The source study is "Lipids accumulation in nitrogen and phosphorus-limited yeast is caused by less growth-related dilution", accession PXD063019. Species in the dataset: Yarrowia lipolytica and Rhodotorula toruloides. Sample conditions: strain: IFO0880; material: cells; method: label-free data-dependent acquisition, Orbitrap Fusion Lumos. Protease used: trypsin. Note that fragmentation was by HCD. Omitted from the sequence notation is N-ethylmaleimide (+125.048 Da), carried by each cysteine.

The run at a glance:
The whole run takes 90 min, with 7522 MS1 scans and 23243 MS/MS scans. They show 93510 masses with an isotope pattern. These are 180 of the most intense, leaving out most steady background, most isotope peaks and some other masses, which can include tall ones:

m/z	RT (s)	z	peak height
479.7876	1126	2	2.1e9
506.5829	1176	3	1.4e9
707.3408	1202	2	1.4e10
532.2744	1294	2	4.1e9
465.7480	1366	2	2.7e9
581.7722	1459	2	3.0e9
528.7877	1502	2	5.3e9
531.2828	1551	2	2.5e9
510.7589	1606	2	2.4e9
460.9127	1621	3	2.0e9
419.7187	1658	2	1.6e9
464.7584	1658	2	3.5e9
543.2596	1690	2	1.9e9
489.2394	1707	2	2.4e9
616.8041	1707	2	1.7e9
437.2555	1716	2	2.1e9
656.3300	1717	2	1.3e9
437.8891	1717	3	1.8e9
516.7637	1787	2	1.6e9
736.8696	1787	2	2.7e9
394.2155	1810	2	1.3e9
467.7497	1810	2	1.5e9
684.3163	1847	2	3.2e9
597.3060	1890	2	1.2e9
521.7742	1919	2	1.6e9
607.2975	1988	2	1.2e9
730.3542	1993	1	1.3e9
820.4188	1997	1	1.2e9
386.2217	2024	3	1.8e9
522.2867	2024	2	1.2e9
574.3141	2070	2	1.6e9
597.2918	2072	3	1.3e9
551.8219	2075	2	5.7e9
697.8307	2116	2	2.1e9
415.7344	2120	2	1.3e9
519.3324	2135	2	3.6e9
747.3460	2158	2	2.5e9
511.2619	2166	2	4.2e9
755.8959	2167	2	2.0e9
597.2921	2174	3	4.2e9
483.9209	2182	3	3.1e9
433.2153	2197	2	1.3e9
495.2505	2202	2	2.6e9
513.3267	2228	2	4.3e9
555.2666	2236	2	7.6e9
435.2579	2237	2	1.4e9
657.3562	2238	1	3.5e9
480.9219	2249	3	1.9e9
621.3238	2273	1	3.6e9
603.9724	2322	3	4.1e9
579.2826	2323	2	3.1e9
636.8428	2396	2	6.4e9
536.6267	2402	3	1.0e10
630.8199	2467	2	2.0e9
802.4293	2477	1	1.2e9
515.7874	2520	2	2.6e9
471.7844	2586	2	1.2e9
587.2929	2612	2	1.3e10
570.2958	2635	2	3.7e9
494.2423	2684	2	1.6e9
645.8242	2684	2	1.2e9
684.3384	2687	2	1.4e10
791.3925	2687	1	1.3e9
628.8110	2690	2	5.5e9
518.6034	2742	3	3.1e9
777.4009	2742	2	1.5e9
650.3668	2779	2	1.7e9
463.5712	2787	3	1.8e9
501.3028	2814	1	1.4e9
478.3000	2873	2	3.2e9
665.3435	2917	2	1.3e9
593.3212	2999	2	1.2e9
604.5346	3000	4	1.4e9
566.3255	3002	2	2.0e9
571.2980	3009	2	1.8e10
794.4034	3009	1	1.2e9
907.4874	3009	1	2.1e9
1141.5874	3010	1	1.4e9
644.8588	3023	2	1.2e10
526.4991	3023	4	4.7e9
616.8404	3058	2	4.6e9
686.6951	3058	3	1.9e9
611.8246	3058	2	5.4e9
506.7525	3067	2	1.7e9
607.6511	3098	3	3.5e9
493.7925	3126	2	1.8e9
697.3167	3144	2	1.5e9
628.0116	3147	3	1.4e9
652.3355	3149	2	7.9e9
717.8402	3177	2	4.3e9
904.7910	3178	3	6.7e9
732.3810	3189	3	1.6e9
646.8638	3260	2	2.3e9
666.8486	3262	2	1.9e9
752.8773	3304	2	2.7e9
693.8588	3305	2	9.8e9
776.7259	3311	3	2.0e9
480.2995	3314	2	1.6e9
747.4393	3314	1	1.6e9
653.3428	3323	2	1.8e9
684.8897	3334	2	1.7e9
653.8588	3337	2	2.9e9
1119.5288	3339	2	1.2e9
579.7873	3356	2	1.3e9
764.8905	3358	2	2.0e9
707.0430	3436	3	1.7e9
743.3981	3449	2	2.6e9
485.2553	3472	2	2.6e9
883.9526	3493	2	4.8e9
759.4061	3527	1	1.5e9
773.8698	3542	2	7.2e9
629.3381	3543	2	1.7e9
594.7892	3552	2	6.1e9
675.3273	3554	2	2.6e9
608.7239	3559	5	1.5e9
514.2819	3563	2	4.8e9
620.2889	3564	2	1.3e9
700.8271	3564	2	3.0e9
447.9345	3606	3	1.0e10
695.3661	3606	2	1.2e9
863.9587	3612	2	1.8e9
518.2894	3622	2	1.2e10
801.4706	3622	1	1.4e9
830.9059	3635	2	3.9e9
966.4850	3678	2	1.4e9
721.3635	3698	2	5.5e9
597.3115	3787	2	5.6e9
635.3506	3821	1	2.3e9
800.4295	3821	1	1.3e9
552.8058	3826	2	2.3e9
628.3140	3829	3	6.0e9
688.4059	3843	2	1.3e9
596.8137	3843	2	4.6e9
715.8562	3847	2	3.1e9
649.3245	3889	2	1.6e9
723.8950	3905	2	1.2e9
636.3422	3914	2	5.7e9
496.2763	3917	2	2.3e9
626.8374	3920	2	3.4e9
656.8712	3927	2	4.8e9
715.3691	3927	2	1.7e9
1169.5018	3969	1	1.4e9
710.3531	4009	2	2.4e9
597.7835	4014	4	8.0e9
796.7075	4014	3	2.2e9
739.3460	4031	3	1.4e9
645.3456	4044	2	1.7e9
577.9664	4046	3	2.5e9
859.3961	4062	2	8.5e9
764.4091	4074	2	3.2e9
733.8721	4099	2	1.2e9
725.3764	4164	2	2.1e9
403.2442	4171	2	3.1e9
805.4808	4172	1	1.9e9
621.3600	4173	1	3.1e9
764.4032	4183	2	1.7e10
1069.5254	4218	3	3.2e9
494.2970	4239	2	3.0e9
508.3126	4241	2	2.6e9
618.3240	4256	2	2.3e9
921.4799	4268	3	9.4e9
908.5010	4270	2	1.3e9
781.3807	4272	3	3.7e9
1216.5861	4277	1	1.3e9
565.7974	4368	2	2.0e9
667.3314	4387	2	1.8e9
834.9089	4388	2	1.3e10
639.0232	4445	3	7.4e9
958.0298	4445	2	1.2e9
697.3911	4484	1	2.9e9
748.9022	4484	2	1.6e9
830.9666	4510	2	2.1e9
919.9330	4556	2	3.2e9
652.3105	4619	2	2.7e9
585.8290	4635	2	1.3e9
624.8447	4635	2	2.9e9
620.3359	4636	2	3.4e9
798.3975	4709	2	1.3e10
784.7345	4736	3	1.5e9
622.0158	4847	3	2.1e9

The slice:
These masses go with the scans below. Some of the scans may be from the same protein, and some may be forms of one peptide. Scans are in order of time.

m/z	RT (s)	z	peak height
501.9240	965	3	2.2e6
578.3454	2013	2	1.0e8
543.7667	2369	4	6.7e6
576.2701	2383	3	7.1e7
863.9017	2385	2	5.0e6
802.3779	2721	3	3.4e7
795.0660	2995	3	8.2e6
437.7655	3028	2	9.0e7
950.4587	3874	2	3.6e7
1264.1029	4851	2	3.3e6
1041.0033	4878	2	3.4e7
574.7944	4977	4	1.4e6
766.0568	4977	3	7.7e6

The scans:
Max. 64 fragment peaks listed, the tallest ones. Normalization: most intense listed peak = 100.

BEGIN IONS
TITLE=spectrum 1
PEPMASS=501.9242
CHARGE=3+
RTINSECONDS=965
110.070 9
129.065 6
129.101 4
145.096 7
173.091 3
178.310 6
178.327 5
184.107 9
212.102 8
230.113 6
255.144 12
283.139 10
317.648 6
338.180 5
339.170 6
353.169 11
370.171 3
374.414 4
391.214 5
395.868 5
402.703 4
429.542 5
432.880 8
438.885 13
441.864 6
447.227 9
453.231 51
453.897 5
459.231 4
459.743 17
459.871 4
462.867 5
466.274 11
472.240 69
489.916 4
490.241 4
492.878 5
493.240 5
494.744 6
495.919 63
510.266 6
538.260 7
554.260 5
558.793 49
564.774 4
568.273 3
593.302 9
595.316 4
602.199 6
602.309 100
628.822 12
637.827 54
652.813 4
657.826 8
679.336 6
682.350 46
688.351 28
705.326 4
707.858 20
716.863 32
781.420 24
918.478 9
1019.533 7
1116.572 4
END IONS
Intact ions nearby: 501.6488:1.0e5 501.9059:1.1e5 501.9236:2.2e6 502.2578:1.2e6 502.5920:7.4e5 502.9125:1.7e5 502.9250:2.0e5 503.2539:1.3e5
Peak identities: y3+ +YRK at 466.274 | y4+ +E at 595.316 | y5+ +S at 682.350 | y6+ +V at 781.420 | y6++ at 391.214 | y7+ +H at 918.478 | y7++ at 459.743 | y8+ +T at 1019.533 | y8++ at 510.266 | y9+ +P at 1116.572 | y9++ at 558.793 | y10++ +S at 602.309 | y11++ +A at 637.827 | y12++ +T at 688.351 | y13++ +G at 716.863 | b2+ +AG at 129.065 | b3+ +T at 230.113 | y1-H2O+ at 129.101 | y10-H2O++ at 593.302 | y11-H2O++ at 628.822 | y13-H2O++ at 707.858 | b3-H2O+ at 212.102 | b4-H2O+ at 283.139 | b5-H2O+ at 370.171 | b7-H2O+ at 568.273 | b8-H2O+ at 705.326 | b8-H2O++ at 353.169 | b9-H2O++ at 402.703 | precursor-H2O+++ at 495.919 | int. TA-CO at 145.096 | int. TA at 173.091 | int. THV at 338.180 | imm. H at 110.070
Leading candidate: AGTASPTHVSEYRK
Estimated probability: 0.99
Protein: BY PROTMAP: gi|472583857|gb|EMS21473.1| two-component system, chemotaxis family, sensor kinase Cph1 [Rhodosporidium toruloides NP11] gi|647403657|emb|CDR49748.1| RHTO0S31e00738g1_1 [Rhodosporidium... (FGENESH: predicted gene_16.39, A0A0K3CR20)

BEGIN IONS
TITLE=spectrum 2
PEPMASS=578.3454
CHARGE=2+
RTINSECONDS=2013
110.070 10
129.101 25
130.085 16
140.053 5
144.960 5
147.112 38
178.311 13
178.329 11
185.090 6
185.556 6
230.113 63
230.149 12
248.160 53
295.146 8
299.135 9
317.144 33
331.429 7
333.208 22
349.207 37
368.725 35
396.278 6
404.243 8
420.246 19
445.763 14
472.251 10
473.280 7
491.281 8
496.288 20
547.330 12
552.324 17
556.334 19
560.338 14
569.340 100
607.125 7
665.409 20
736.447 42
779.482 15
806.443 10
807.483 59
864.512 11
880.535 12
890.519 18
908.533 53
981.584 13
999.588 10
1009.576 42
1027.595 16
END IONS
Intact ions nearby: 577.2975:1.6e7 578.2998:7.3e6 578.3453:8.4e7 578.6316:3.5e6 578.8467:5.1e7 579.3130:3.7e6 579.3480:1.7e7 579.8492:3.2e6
Peak identities: y1+ +K at 147.112 | y2+ +T at 248.160 | y3+ +T at 349.207 | y4+ +A at 420.246 | y5+ +A at 491.281 | y10+ at 999.588 | b5+ at 552.324 | b6+ +L at 665.409 | b6++ at 333.208 | b7+ +A at 736.447 | b7++ at 368.725 | b8+ +A at 807.483 | b8++ at 404.243 | b9+ +T at 908.533 | b10+ +T at 1009.576 | y1-H2O+ at 129.101 | y1-NH3+ at 130.085 | y2-H2O+ at 230.149 | y10-H2O+ at 981.584 | b9-H2O+ at 890.519 | b9-H2O++ at 445.763 | b10-H2O++ at 496.288 | a8+ at 779.482 | a9+ at 880.535 | precursor-H2O++ at 569.340
Leading candidate: RGPLQLAATTK
Estimated probability: 0.99
Protein: NADPH:adrenodoxin oxidoreductase, mitochondrial (FGENESH: predicted gene_9.444, A0A0K3CKM0)

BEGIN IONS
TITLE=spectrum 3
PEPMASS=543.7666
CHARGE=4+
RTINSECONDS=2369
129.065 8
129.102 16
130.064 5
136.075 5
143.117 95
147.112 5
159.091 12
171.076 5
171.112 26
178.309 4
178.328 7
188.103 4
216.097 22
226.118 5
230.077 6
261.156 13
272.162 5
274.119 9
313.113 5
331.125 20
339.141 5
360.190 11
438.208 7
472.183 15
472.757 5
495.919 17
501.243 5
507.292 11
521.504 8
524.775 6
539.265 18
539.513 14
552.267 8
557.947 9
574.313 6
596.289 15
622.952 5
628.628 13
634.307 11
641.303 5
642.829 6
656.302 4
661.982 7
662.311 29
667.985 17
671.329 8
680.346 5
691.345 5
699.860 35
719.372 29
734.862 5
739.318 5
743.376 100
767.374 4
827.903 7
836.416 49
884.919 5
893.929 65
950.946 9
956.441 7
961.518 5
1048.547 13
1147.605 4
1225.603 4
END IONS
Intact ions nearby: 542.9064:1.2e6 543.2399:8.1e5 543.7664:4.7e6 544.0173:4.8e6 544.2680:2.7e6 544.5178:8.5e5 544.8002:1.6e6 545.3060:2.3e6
Peak identities: y1+ +K at 147.112 | y2+ +N at 261.156 | y4+ +FV at 507.292 | y6+ +PD at 719.372 | y6++ at 360.190 | y8+ +NK at 961.518 | y9+ +S at 1048.547 | y9++ at 524.775 | y10+ +V at 1147.605 | y10++ at 574.313 | y13++ +GGH at 699.860 | y14++ +S at 743.376 | y14+++ at 495.919 | y15++ +W at 836.416 | y15+++ at 557.947 | y16++ +D at 893.929 | y16+++ at 596.289 | y17++ +N at 950.946 | y17+++ at 634.307 | y18+++ +T at 667.985 | y18++++ at 501.243 | b2+ +AV at 171.112 | b3+ +T at 272.162 | y1-H2O+ at 129.102 | y13-NH3++ at 691.345 | y14-NH3++ at 734.862 | y15-NH3++ at 827.903 | y16-H2O++ at 884.919 | a2+ at 143.117 | precursor-H2O++++ at 539.265 | precursor-NH3++++ at 539.513 | int. TN-CO at 188.103 | int. TN at 216.097 | int. ND at 230.077 | int. WS at 274.119 | int. TND-H2O at 313.113 | int. TND at 331.125 | int. SGGH at 339.141 | int. HVSN at 438.208 | imm. W at 159.091
Leading candidate: AVTNDWSGGHVSNKPDFVNK
Estimated probability: 0.99
Protein: PolyA+ RNA export (AAT19DRAFT_8720, A0A2T0AI38)

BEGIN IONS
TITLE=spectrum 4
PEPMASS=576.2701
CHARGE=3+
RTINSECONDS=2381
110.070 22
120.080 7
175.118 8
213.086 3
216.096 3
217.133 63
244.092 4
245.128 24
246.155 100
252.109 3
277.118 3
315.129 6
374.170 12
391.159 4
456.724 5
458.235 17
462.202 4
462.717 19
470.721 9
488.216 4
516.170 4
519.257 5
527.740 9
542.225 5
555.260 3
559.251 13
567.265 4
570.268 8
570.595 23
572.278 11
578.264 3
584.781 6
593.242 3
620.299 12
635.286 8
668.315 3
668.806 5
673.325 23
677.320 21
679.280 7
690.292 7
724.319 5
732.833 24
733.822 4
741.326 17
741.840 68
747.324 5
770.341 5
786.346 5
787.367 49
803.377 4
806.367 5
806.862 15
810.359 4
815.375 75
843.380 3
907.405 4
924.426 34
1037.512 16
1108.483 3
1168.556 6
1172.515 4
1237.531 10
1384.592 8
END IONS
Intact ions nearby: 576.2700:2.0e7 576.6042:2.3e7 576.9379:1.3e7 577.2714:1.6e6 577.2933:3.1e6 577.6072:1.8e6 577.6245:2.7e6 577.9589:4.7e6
Peak identities: y1+ +R at 175.118 | y2+ +A at 246.155 | y4+ +PD at 458.235 | y5+ +N at 572.278 | y6+ +T at 673.325 | y7+ +N at 787.367 | y8+ +H at 924.426 | y8++ at 462.717 | y9+ +L at 1037.512 | y9++ at 519.257 | y10+ +M at 1168.556 | y10++ at 584.781 | y11++ +A at 620.299 | y12++ +N at 677.320 | y13++ +E at 741.840 | y14++ +F at 815.375 | b2+ +PF at 245.128 | b3+ +E at 374.170 | b4+ +N at 488.216 | b5+ +A at 559.251 | b6+ +M at 690.292 | b7+ +L at 803.377 | b8++ +H at 470.721 | b9++ +N at 527.740 | b10++ +T at 578.264 | b11++ +N at 635.286 | b13++ +PD at 741.326 | y7-NH3+ at 770.341 | y8-NH3+ at 907.405 | y12-H2O++ at 668.315 | y12-NH3++ at 668.806 | y13-H2O++ at 732.833 | y14-H2O++ at 806.367 | y14-NH3++ at 806.862 | b5-NH3+ at 542.225 | b7-NH3+ at 786.346 | b8-NH3++ at 462.202 | a2+ at 217.133 | precursor-H2O+++ at 570.268 | precursor-NH3+++ at 570.595 | int. PD at 213.086 | int. NT at 216.096 | int. EN at 244.092 | int. HN at 252.109 | int. FE at 277.118 | int. ENA at 315.129 | int. FEN at 391.159 | imm. H at 110.070 | imm. F at 120.080
Leading candidate: PFENAMLHNTNPDAR
Estimated probability: 0.99
Protein: Sec7 guanine nucleotide exchange factor (AAT19DRAFT_10321, A0A2T0A0G0)

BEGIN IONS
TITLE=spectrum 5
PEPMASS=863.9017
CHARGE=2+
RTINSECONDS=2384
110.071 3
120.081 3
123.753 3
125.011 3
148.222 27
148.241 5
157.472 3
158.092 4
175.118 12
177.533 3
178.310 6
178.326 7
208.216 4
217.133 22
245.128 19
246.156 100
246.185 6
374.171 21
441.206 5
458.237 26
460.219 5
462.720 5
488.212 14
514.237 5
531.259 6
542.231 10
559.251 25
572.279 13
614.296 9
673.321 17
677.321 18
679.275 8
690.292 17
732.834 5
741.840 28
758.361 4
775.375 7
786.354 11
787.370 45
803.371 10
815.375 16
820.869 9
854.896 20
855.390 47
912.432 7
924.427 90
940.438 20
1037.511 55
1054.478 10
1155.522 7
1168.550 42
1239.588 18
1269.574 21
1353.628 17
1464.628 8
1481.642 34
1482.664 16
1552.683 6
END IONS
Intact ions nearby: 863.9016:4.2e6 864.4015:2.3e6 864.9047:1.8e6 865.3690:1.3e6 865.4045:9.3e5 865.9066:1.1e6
The same neutral mass as scan 4, at another charge and at about the same time. Shared peaks include scan 4's y7+, y8+, y8++, y9+, y10+, y12++, y13++ and y14++.
Peak identities: y1+ +R at 175.118 | y2+ +A at 246.156 | y4+ +PD at 458.237 | y5+ +N at 572.279 | y6+ +T at 673.321 | y7+ +N at 787.370 | y8+ +H at 924.427 | y8++ at 462.720 | y9+ +L at 1037.511 | y10+ +M at 1168.550 | y11+ +A at 1239.588 | y12+ +N at 1353.628 | y12++ at 677.321 | y13+ +E at 1482.664 | y13++ at 741.840 | y14++ +F at 815.375 | b2+ +PF at 245.128 | b3+ +E at 374.171 | b4+ +N at 488.212 | b5+ +A at 559.251 | b6+ +M at 690.292 | b7+ +L at 803.371 | b8+ +H at 940.438 | b9+ +N at 1054.478 | b10+ +T at 1155.522 | b11+ +N at 1269.574 | b13+ +PD at 1481.642 | b14+ +A at 1552.683 | y1-NH3+ at 158.092 | y4-NH3+ at 441.206 | y13-H2O++ at 732.834 | b5-NH3+ at 542.231 | b7-NH3+ at 786.354 | b13-NH3+ at 1464.628 | a2+ at 217.133 | a4+ at 460.219 | a5+ at 531.259 | a7+ at 775.375 | a8+ at 912.432 | precursor-H2O++ at 854.896 | precursor-NH3++ at 855.390 | imm. H at 110.071 | imm. F at 120.081
Leading candidate: PFENAMLHNTNPDAR
Estimated probability: 0.99
Protein: Sec7 guanine nucleotide exchange factor (AAT19DRAFT_10321, A0A2T0A0G0)

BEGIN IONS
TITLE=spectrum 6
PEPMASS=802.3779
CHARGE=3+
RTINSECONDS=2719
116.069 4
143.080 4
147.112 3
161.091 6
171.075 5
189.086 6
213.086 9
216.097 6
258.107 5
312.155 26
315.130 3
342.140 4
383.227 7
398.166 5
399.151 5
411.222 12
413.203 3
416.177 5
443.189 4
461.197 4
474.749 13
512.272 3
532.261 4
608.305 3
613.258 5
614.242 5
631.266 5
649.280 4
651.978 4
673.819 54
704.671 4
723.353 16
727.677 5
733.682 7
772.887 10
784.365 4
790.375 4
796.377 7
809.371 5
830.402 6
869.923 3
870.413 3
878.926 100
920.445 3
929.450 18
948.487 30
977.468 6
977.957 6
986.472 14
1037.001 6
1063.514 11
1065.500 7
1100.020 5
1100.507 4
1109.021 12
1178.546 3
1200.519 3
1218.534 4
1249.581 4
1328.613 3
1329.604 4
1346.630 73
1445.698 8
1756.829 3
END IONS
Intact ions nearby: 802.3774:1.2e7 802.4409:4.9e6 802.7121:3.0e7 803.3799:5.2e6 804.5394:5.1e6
Peak identities: y1+ +K at 147.112 | y5+ at 608.305 | y8+ +PSR at 948.487 | y8++ at 474.749 | y9+ +D at 1063.514 | y9++ at 532.261 | y10+ +D at 1178.546 | y11+ +A at 1249.581 | y12+ +P at 1346.630 | y12++ at 673.819 | y13+ +V at 1445.698 | y13++ at 723.353 | y14++ +V at 772.887 | y15++ +D at 830.402 | y16++ +P at 878.926 | y17++ +T at 929.450 | y18++ +N at 986.472 | y19++ +T at 1037.001 | y20++ +G at 1065.500 | y21++ +S at 1109.021 | b2+ +ST at 189.086 | b7+ at 649.280 | y12-H2O+ at 1328.613 | y12-NH3+ at 1329.604 | y16-H2O++ at 869.923 | y16-NH3++ at 870.413 | y17-H2O++ at 920.445 | y18-H2O++ at 977.468 | y18-NH3++ at 977.957 | y21-H2O++ at 1100.020 | y21-NH3++ at 1100.507 | b2-H2O+ at 171.075 | b3-H2O+ at 258.107 | b4-H2O+ at 315.130 | b5-H2O+ at 416.177 | b7-H2O+ at 631.266 | a2+ at 161.091 | precursor-H2O+++ at 796.377 | int. PD at 213.086 | int. TN at 216.097 | int. PDV at 312.155 | int. PADD at 399.151 | int. PDVV at 411.222 | int. TPDV at 413.203
Leading candidate: STSGTNTPDVVPADDPSRFENAK
Estimated probability: 0.99
Protein: Sec7 guanine nucleotide exchange factor (AAT19DRAFT_10321, A0A2T0A0G0)

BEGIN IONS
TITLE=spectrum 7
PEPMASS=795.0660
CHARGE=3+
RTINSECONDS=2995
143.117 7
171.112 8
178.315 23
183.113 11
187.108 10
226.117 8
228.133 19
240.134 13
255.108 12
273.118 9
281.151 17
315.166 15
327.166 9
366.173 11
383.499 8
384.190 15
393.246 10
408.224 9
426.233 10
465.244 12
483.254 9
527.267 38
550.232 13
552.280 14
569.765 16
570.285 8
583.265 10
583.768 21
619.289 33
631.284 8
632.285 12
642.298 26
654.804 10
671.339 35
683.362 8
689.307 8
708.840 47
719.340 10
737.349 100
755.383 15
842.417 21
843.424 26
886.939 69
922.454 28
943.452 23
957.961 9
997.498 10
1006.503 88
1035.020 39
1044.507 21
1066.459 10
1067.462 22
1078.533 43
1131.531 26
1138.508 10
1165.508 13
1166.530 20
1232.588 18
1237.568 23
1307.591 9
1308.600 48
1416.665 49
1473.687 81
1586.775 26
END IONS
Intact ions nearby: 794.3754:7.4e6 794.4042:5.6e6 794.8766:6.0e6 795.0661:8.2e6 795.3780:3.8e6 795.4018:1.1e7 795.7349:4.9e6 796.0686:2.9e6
Peak identities: y5+ at 527.267 | y6+ +N(deam) at 642.298 | y7+ +L at 755.383 | y8+ +S at 842.417 | y9+ +T at 943.452 | y10+ +T at 1044.507 | y11+ +S at 1131.531 | y12+ +T at 1232.588 | y14+ +PS at 1416.665 | y14++ at 708.840 | y15+ +G at 1473.687 | y15++ at 737.349 | y16+ +I at 1586.775 | y17++ +V at 843.424 | y18++ +S at 886.939 | y19++ +A at 922.454 | y21++ +PA at 1006.503 | y22++ +G at 1035.020 | y23++ +S at 1078.533 | b3+ +GAV at 228.133 | b4+ +S at 315.166 | y21-H2O++ at 997.498 | int. AV-CO at 143.117 | int. AV at 171.112 | int. VS at 187.108 | int. GPA at 226.117 | int. PAA at 240.134 | int. PAAS at 327.166 | int. PAASV at 426.233
Leading candidate: GAVSGPAASVIGPSTSTTSLN(deam)GTHGR
Estimated probability: 0.99
Protein: Sec7 guanine nucleotide exchange factor (AAT19DRAFT_10321, A0A2T0A0G0)

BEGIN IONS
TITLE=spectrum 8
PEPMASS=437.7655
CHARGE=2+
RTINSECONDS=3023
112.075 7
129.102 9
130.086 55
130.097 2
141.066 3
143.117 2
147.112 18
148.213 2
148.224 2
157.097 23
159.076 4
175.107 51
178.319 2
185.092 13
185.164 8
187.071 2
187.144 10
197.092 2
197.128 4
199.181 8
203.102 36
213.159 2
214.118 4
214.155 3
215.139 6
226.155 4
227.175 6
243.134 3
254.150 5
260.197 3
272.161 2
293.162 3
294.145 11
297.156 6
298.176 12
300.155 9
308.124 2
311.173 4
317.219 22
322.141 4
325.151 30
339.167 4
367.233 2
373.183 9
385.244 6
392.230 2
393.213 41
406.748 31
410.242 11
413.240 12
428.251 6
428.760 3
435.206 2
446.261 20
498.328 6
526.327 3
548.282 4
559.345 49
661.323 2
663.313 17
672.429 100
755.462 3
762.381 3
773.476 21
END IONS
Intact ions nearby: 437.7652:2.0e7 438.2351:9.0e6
Peak identities: y1+ +K at 147.112 | y2+ +I at 260.197 | y3+ +G at 317.219 | y4+ +E at 446.261 | y5+ +L at 559.345 | y6+ +L at 672.429 | y7+ +T at 773.476 | b2+ +TT at 203.102 | y1-H2O+ at 129.102 | y1-NH3+ at 130.086 | y4-H2O+ at 428.251 | y7-H2O+ at 755.462 | b2-H2O+ at 185.092 | b3-H2O+ at 298.176 | a2+ at 175.107 | precursor-H2O++ at 428.760 | int. EG-CO at 159.076 | int. EG at 187.071 | int. TL-CO at 187.144 | int. TL-H2O at 197.128 | int. LL-CO at 199.181 | int. TL at 215.139 | int. LL at 227.175 | int. LE at 243.134 | int. LEG at 300.155 | int. LLEG at 413.240
Leading candidate: TTLLEGIK
Estimated probability: 0.99
Protein: Sec7 guanine nucleotide exchange factor (AAT19DRAFT_10321, A0A2T0A0G0)

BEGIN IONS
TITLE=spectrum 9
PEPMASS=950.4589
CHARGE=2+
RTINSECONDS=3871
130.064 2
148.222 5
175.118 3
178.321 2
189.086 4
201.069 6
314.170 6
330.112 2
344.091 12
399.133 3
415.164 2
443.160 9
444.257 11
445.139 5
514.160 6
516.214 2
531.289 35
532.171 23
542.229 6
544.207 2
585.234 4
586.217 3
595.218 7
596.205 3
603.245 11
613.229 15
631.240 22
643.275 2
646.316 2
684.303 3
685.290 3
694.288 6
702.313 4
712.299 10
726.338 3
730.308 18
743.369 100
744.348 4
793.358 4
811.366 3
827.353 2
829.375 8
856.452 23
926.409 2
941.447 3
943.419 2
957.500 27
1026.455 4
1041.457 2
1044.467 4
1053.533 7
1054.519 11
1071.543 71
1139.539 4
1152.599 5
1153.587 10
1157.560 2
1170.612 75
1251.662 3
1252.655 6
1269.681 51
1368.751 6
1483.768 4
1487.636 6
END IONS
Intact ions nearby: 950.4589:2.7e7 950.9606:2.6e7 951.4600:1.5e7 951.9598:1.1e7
Peak identities: y1+ +R at 175.118 | y4+ +PAT at 444.257 | y5+ +S at 531.289 | y6+ +D at 646.316 | y7+ +P at 743.369 | y8+ +L at 856.452 | y9+ +T at 957.500 | y10+ +N at 1071.543 | y11+ +V at 1170.612 | y12+ +V at 1269.681 | y13+ +V at 1368.751 | y14+ +D at 1483.768 | b2+ +ST at 189.086 | b4+ +CD at 532.171 | b5+ +V at 631.240 | b6+ +V at 730.308 | b7+ +V at 829.375 | b8+ +N at 943.419 | b9+ +T at 1044.467 | b10+ +L at 1157.560 | y7-NH3+ at 726.338 | y10-H2O+ at 1053.533 | y10-NH3+ at 1054.519 | y11-H2O+ at 1152.599 | y11-NH3+ at 1153.587 | y12-H2O+ at 1251.662 | y12-NH3+ at 1252.655 | b3-H2O+ at 399.133 | b4-H2O+ at 514.160 | b5-H2O+ at 613.229 | b6-H2O+ at 712.299 | b7-H2O+ at 811.366 | b9-H2O+ at 1026.455 | b10-H2O+ at 1139.539 | a5+ at 603.245 | a6+ at 702.313 | precursor-H2O++ at 941.447 | int. DVV at 314.170 | int. TC at 330.112 | int. CD at 344.091 | int. CDV at 443.160 | int. TCD at 445.139 | int. CDVV at 542.229 | int. TCDV at 544.207
Leading candidate: STCDVVVNTLPDSPATR
Estimated probability: 0.99
Protein: RHTO0S01e03818g1_1 (RHTO0S_01e03818g, A0A061ALM3)

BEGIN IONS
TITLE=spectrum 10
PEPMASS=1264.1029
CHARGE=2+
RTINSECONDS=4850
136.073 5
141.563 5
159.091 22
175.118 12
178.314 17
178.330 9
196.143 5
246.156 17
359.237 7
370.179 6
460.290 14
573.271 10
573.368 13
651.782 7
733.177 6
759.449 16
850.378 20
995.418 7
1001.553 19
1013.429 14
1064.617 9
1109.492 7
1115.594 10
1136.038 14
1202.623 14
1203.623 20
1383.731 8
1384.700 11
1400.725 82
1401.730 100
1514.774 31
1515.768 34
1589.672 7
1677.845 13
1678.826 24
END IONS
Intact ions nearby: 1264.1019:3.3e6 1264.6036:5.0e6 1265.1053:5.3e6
Peak identities: y1+ +R at 175.118 | y2+ +A at 246.156 | y3+ +L at 359.237 | y4+ +T at 460.290 | y5+ +L at 573.368 | y6+ +W at 759.449 | y9+ +GGQ at 1001.553 | y10+ +N at 1115.594 | y11+ +S at 1202.623 | y13+ +PT at 1400.725 | y14+ +N at 1514.774 | y15+ +Y at 1677.845 | b5+ at 573.271 | b8+ +GGY at 850.378 | b9+ +Y at 1013.429 | b9-H2O+ at 995.418 | imm. Y at 136.073 | imm. W at 159.091 | y11+ isotope at 1203.623 | y13+ isotope at 1401.730 | y14+ isotope at 1515.768
Leading candidate: SAVWEGGYYNPTSNGGQWLTLAR
Estimated probability: 0.99
Protein: Secreted protein (FGENESH: predicted gene_12.140, A0A0K3CKC5)

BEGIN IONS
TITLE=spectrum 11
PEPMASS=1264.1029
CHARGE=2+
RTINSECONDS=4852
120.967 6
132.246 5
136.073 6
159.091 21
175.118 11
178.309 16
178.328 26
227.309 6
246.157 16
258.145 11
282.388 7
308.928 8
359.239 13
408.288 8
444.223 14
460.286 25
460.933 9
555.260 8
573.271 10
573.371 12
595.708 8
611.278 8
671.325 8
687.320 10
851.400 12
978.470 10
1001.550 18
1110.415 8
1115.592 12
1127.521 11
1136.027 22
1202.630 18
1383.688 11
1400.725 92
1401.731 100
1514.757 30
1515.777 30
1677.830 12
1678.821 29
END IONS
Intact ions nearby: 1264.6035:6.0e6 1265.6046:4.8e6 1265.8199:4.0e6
The same precursor as scan 10 and at about the same time. Shared peaks include scan 10's y4+, y5+, y9+, y10+, y11+, y13+, y14+ and y15+.
Peak identities: y1+ +R at 175.118 | y2+ +A at 246.157 | y3+ +L at 359.239 | y4+ +T at 460.286 | y5+ +L at 573.371 | y9+ at 1001.550 | y10+ +N at 1115.592 | y11+ +S at 1202.630 | y13+ +PT at 1400.725 | y14+ +N at 1514.757 | y15+ +Y at 1677.830 | b3+ +SAV at 258.145 | b4+ +W at 444.223 | b5+ +E at 573.271 | y13-NH3+ at 1383.688 | b5-H2O+ at 555.260 | imm. Y at 136.073 | imm. W at 159.091 | y13+ isotope at 1401.731
Leading candidate: SAVWEGGYYNPTSNGGQWLTLAR
Estimated probability: 0.99
Protein: Secreted protein (FGENESH: predicted gene_12.140, A0A0K3CKC5)

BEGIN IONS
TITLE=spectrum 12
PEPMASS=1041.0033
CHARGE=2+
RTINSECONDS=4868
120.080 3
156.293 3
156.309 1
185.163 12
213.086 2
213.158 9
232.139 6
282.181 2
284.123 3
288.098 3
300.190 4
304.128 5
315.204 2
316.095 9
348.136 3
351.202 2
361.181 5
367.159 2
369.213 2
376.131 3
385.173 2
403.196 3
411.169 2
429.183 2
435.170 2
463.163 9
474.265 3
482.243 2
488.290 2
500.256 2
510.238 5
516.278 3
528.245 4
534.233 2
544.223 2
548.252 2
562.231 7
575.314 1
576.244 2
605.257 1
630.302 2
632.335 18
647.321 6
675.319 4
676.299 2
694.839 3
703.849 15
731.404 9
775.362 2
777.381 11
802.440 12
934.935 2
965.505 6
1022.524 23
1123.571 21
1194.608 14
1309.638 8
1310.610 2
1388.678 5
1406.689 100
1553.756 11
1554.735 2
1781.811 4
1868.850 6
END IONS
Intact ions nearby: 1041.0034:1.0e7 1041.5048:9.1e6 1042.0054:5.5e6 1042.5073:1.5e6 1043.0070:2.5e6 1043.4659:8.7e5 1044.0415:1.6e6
Peak identities: y2+ +GR at 232.139 | y3+ +E at 361.181 | y4+ +I at 474.265 | y5+ +T at 575.314 | y6+ +G at 632.335 | y7+ +V at 731.404 | y8+ +A at 802.440 | y9+ +Y at 965.505 | y10+ +G at 1022.524 | y11+ +T at 1123.571 | y12+ +A at 1194.608 | y13+ +D at 1309.638 | y14+ +P at 1406.689 | y14++ at 703.849 | y15+ +F at 1553.756 | y15++ at 777.381 | y16+ +C at 1781.811 | y17+ +S at 1868.850 | y17++ at 934.935 | b2+ +VI at 213.158 | b3+ +S at 300.190 | b4+ +C at 528.245 | b5+ +F at 675.319 | y14-H2O+ at 1388.678 | y14-H2O++ at 694.839 | b3-H2O+ at 282.181 | b4-H2O+ at 510.238 | a2+ at 185.163 | a4+ at 500.256 | a5+ at 647.321 | int. PD at 213.086 | int. PDA at 284.123 | int. SC-CO at 288.098 | int. SC at 316.095 | int. CF-CO at 348.136 | int. CF at 376.131 | int. PDAT at 385.173 | int. SCF at 463.163 | int. ISCF at 576.244 | int. PDATGY at 605.257 | imm. F at 120.080
Leading candidate: VISCFPDATGYAVGTIEGR
Estimated probability: 0.99
Protein: PolyA+ RNA export (AAT19DRAFT_8720, A0A2T0AI38)

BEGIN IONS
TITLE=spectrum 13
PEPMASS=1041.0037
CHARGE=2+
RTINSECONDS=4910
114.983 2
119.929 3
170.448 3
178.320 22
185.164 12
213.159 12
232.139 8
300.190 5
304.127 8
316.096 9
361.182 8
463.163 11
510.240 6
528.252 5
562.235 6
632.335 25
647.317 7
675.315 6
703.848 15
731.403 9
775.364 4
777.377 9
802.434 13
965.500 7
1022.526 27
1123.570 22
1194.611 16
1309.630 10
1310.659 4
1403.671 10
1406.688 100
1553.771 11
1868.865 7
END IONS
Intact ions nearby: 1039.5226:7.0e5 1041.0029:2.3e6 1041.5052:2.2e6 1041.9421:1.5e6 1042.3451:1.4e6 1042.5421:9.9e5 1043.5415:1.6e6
Same precursor as scan 12. The peaks in common include scan 12's y11+, y12+, y13+, y14+, y14++, y15+, y15++ and y17+.
Peak identities: y2+ +GR at 232.139 | y3+ +E at 361.182 | y6+ +GTI at 632.335 | y7+ +V at 731.403 | y8+ +A at 802.434 | y9+ +Y at 965.500 | y10+ +G at 1022.526 | y11+ +T at 1123.570 | y12+ +A at 1194.611 | y13+ +D at 1309.630 | y14+ +P at 1406.688 | y14++ at 703.848 | y15+ +F at 1553.771 | y15++ at 777.377 | y17+ +SC at 1868.865 | b2+ +VI at 213.159 | b3+ +S at 300.190 | b4+ +C at 528.252 | b5+ +F at 675.315 | b4-H2O+ at 510.240 | a2+ at 185.164 | a5+ at 647.317 | int. SC at 316.096 | int. SCF at 463.163
Leading candidate: VISCFPDATGYAVGTIEGR
Estimated probability: 0.99
Protein: PolyA+ RNA export (AAT19DRAFT_8720, A0A2T0AI38)

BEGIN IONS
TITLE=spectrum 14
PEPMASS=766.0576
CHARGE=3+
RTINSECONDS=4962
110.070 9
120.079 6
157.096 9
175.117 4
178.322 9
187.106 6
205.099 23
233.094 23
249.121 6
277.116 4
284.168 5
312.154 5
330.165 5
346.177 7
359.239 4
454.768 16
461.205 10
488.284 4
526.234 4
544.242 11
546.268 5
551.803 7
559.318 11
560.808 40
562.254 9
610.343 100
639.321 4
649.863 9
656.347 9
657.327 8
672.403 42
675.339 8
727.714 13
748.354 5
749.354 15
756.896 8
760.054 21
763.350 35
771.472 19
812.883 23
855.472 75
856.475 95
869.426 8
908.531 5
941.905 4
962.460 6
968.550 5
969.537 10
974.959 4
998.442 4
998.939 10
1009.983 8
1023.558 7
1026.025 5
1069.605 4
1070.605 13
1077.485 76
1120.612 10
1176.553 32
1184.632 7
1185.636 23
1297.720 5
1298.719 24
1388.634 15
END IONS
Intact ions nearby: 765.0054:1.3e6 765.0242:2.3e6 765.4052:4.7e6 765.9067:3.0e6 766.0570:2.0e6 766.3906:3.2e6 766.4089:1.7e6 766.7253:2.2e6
Peak identities: y1+ +R at 175.117 | y3+ +LA at 359.239 | y4+ +E at 488.284 | y5+ +A at 559.318 | y6+ +L at 672.403 | y7+ +V at 771.472 | y8+ +H at 908.531 | y8++ at 454.768 | y9+ +D at 1023.558 | y10+ +P at 1120.612 | y10++ at 560.808 | y11++ +V at 610.343 | y17+++ at 656.347 | y19+++ +VD at 727.714 | b8+ at 962.460 | b9+ +D at 1077.485 | b10+ +V at 1176.553 | b12+ +PD at 1388.634 | b13++ +H at 763.350 | b14++ +V at 812.883 | b15++ +L at 869.426 | y10-H2O++ at 551.803 | a2+ at 187.106 | precursor-H2O+++ at 760.054 | int. DVP at 312.154 | imm. H at 110.070
Leading candidate: DVDALREYDVPDHVLAELAR
Estimated probability: 0.99
Protein: NADPH:adrenodoxin oxidoreductase, mitochondrial (FGENESH: predicted gene_9.444, A0A0K3CKM0)

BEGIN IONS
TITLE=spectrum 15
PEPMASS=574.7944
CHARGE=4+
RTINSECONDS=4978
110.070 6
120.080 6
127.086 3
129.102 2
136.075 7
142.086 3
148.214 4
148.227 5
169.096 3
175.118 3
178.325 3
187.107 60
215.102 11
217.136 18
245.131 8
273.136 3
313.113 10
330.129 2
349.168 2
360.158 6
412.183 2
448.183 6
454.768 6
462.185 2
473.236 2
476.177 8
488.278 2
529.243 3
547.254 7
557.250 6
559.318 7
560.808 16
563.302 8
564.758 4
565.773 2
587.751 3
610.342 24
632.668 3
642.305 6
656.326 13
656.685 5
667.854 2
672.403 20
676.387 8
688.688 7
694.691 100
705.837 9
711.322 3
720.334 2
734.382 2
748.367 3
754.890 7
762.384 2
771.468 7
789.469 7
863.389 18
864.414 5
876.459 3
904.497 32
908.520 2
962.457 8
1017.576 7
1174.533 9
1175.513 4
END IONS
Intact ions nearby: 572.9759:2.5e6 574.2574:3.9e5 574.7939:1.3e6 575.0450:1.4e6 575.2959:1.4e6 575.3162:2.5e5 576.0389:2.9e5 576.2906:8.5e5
Same neutral mass as scan 14, in a different charge state and at about the same time. The peaks in common include that scan's y4+, y5+, y6+, y7+, y8+, y8++, y10++ and y11++.
Peak identities: y1+ +R at 175.118 | y4+ +ELA at 488.278 | y5+ +A at 559.318 | y6+ +L at 672.403 | y7+ +V at 771.468 | y8+ +H at 908.520 | y8++ at 454.768 | y10++ +PD at 560.808 | y11++ +V at 610.342 | y12++ +D at 667.854 | y16+++ at 632.668 | y18+++ +DA at 694.691 | b2+ +DV at 215.102 | b3+ +D at 330.129 | b8+ at 962.457 | a2+ at 187.107 | imm. H at 110.070 | imm. Y at 136.075
Leading candidate: DVDALREYDVPDHVLAELAR
Estimated probability: 0.99
Protein: NADPH:adrenodoxin oxidoreductase, mitochondrial (FGENESH: predicted gene_9.444, A0A0K3CKM0)

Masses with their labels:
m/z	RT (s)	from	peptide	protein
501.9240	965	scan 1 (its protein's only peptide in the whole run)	AGTASPTHVSEYRK	BY PROTMAP: gi|472583857|gb|EMS21473.1| two-component system, chemotaxis family, sensor kinase Cph1 [Rhodosporidium toruloides NP11] gi|647403657|emb|CDR49748.1| RHTO0S31e00738g1_1 [Rhodosporidium... (A0A0K3CR20) (rests on one peptide)
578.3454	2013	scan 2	RGPLQLAATTK	NADPH:adrenodoxin oxidoreductase, mitochondrial (A0A0K3CKM0)
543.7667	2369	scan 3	AVTNDWSGGHVSNKPDFVNK	PolyA+ RNA export (A0A2T0AI38)
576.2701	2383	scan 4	PFENAMLHNTNPDAR	Sec7 guanine nucleotide exchange factor (A0A2T0A0G0)
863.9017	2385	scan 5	PFENAMLHNTNPDAR	Sec7 guanine nucleotide exchange factor (A0A2T0A0G0)
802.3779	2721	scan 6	STSGTNTPDVVPADDPSRFENAK	Sec7 guanine nucleotide exchange factor (A0A2T0A0G0)
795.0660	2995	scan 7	GAVSGPAASVIGPSTSTTSLN(deam)GTHGR	Sec7 guanine nucleotide exchange factor (A0A2T0A0G0)
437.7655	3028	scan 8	TTLLEGIK	Sec7 guanine nucleotide exchange factor (A0A2T0A0G0)
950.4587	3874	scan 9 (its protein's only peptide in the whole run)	STCDVVVNTLPDSPATR	RHTO0S01e03818g1_1 (A0A061ALM3) (rests on one peptide)
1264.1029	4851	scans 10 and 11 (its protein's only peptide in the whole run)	SAVWEGGYYNPTSNGGQWLTLAR	Secreted protein (A0A0K3CKC5) (rests on one peptide)
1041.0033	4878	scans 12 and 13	VISCFPDATGYAVGTIEGR	PolyA+ RNA export (A0A2T0AI38)
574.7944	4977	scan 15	DVDALREYDVPDHVLAELAR	NADPH:adrenodoxin oxidoreductase, mitochondrial (A0A0K3CKM0)
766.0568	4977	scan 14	DVDALREYDVPDHVLAELAR	NADPH:adrenodoxin oxidoreductase, mitochondrial (A0A0K3CKM0)

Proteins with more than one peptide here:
- Scans 2, 14 and 15: 2 peptides of NADPH:adrenodoxin oxidoreductase, mitochondrial (FGENESH: predicted gene_9.444, A0A0K3CKM0). These scans cover residues 223-242 and 254-264 of its 533 residues.
- Scans 3, 12 and 13: 2 peptides of PolyA+ RNA export (AAT19DRAFT_8720, A0A2T0AI38). These scans cover residues 257-275 and 367-386 of its 403 residues.
- Scans 4, 5, 6, 7 and 8: 4 peptides of Sec7 guanine nucleotide exchange factor (AAT19DRAFT_10321, A0A2T0A0G0). These scans cover residues 903-928, 961-983, 987-994 and 1523-1537 of its 2092 residues.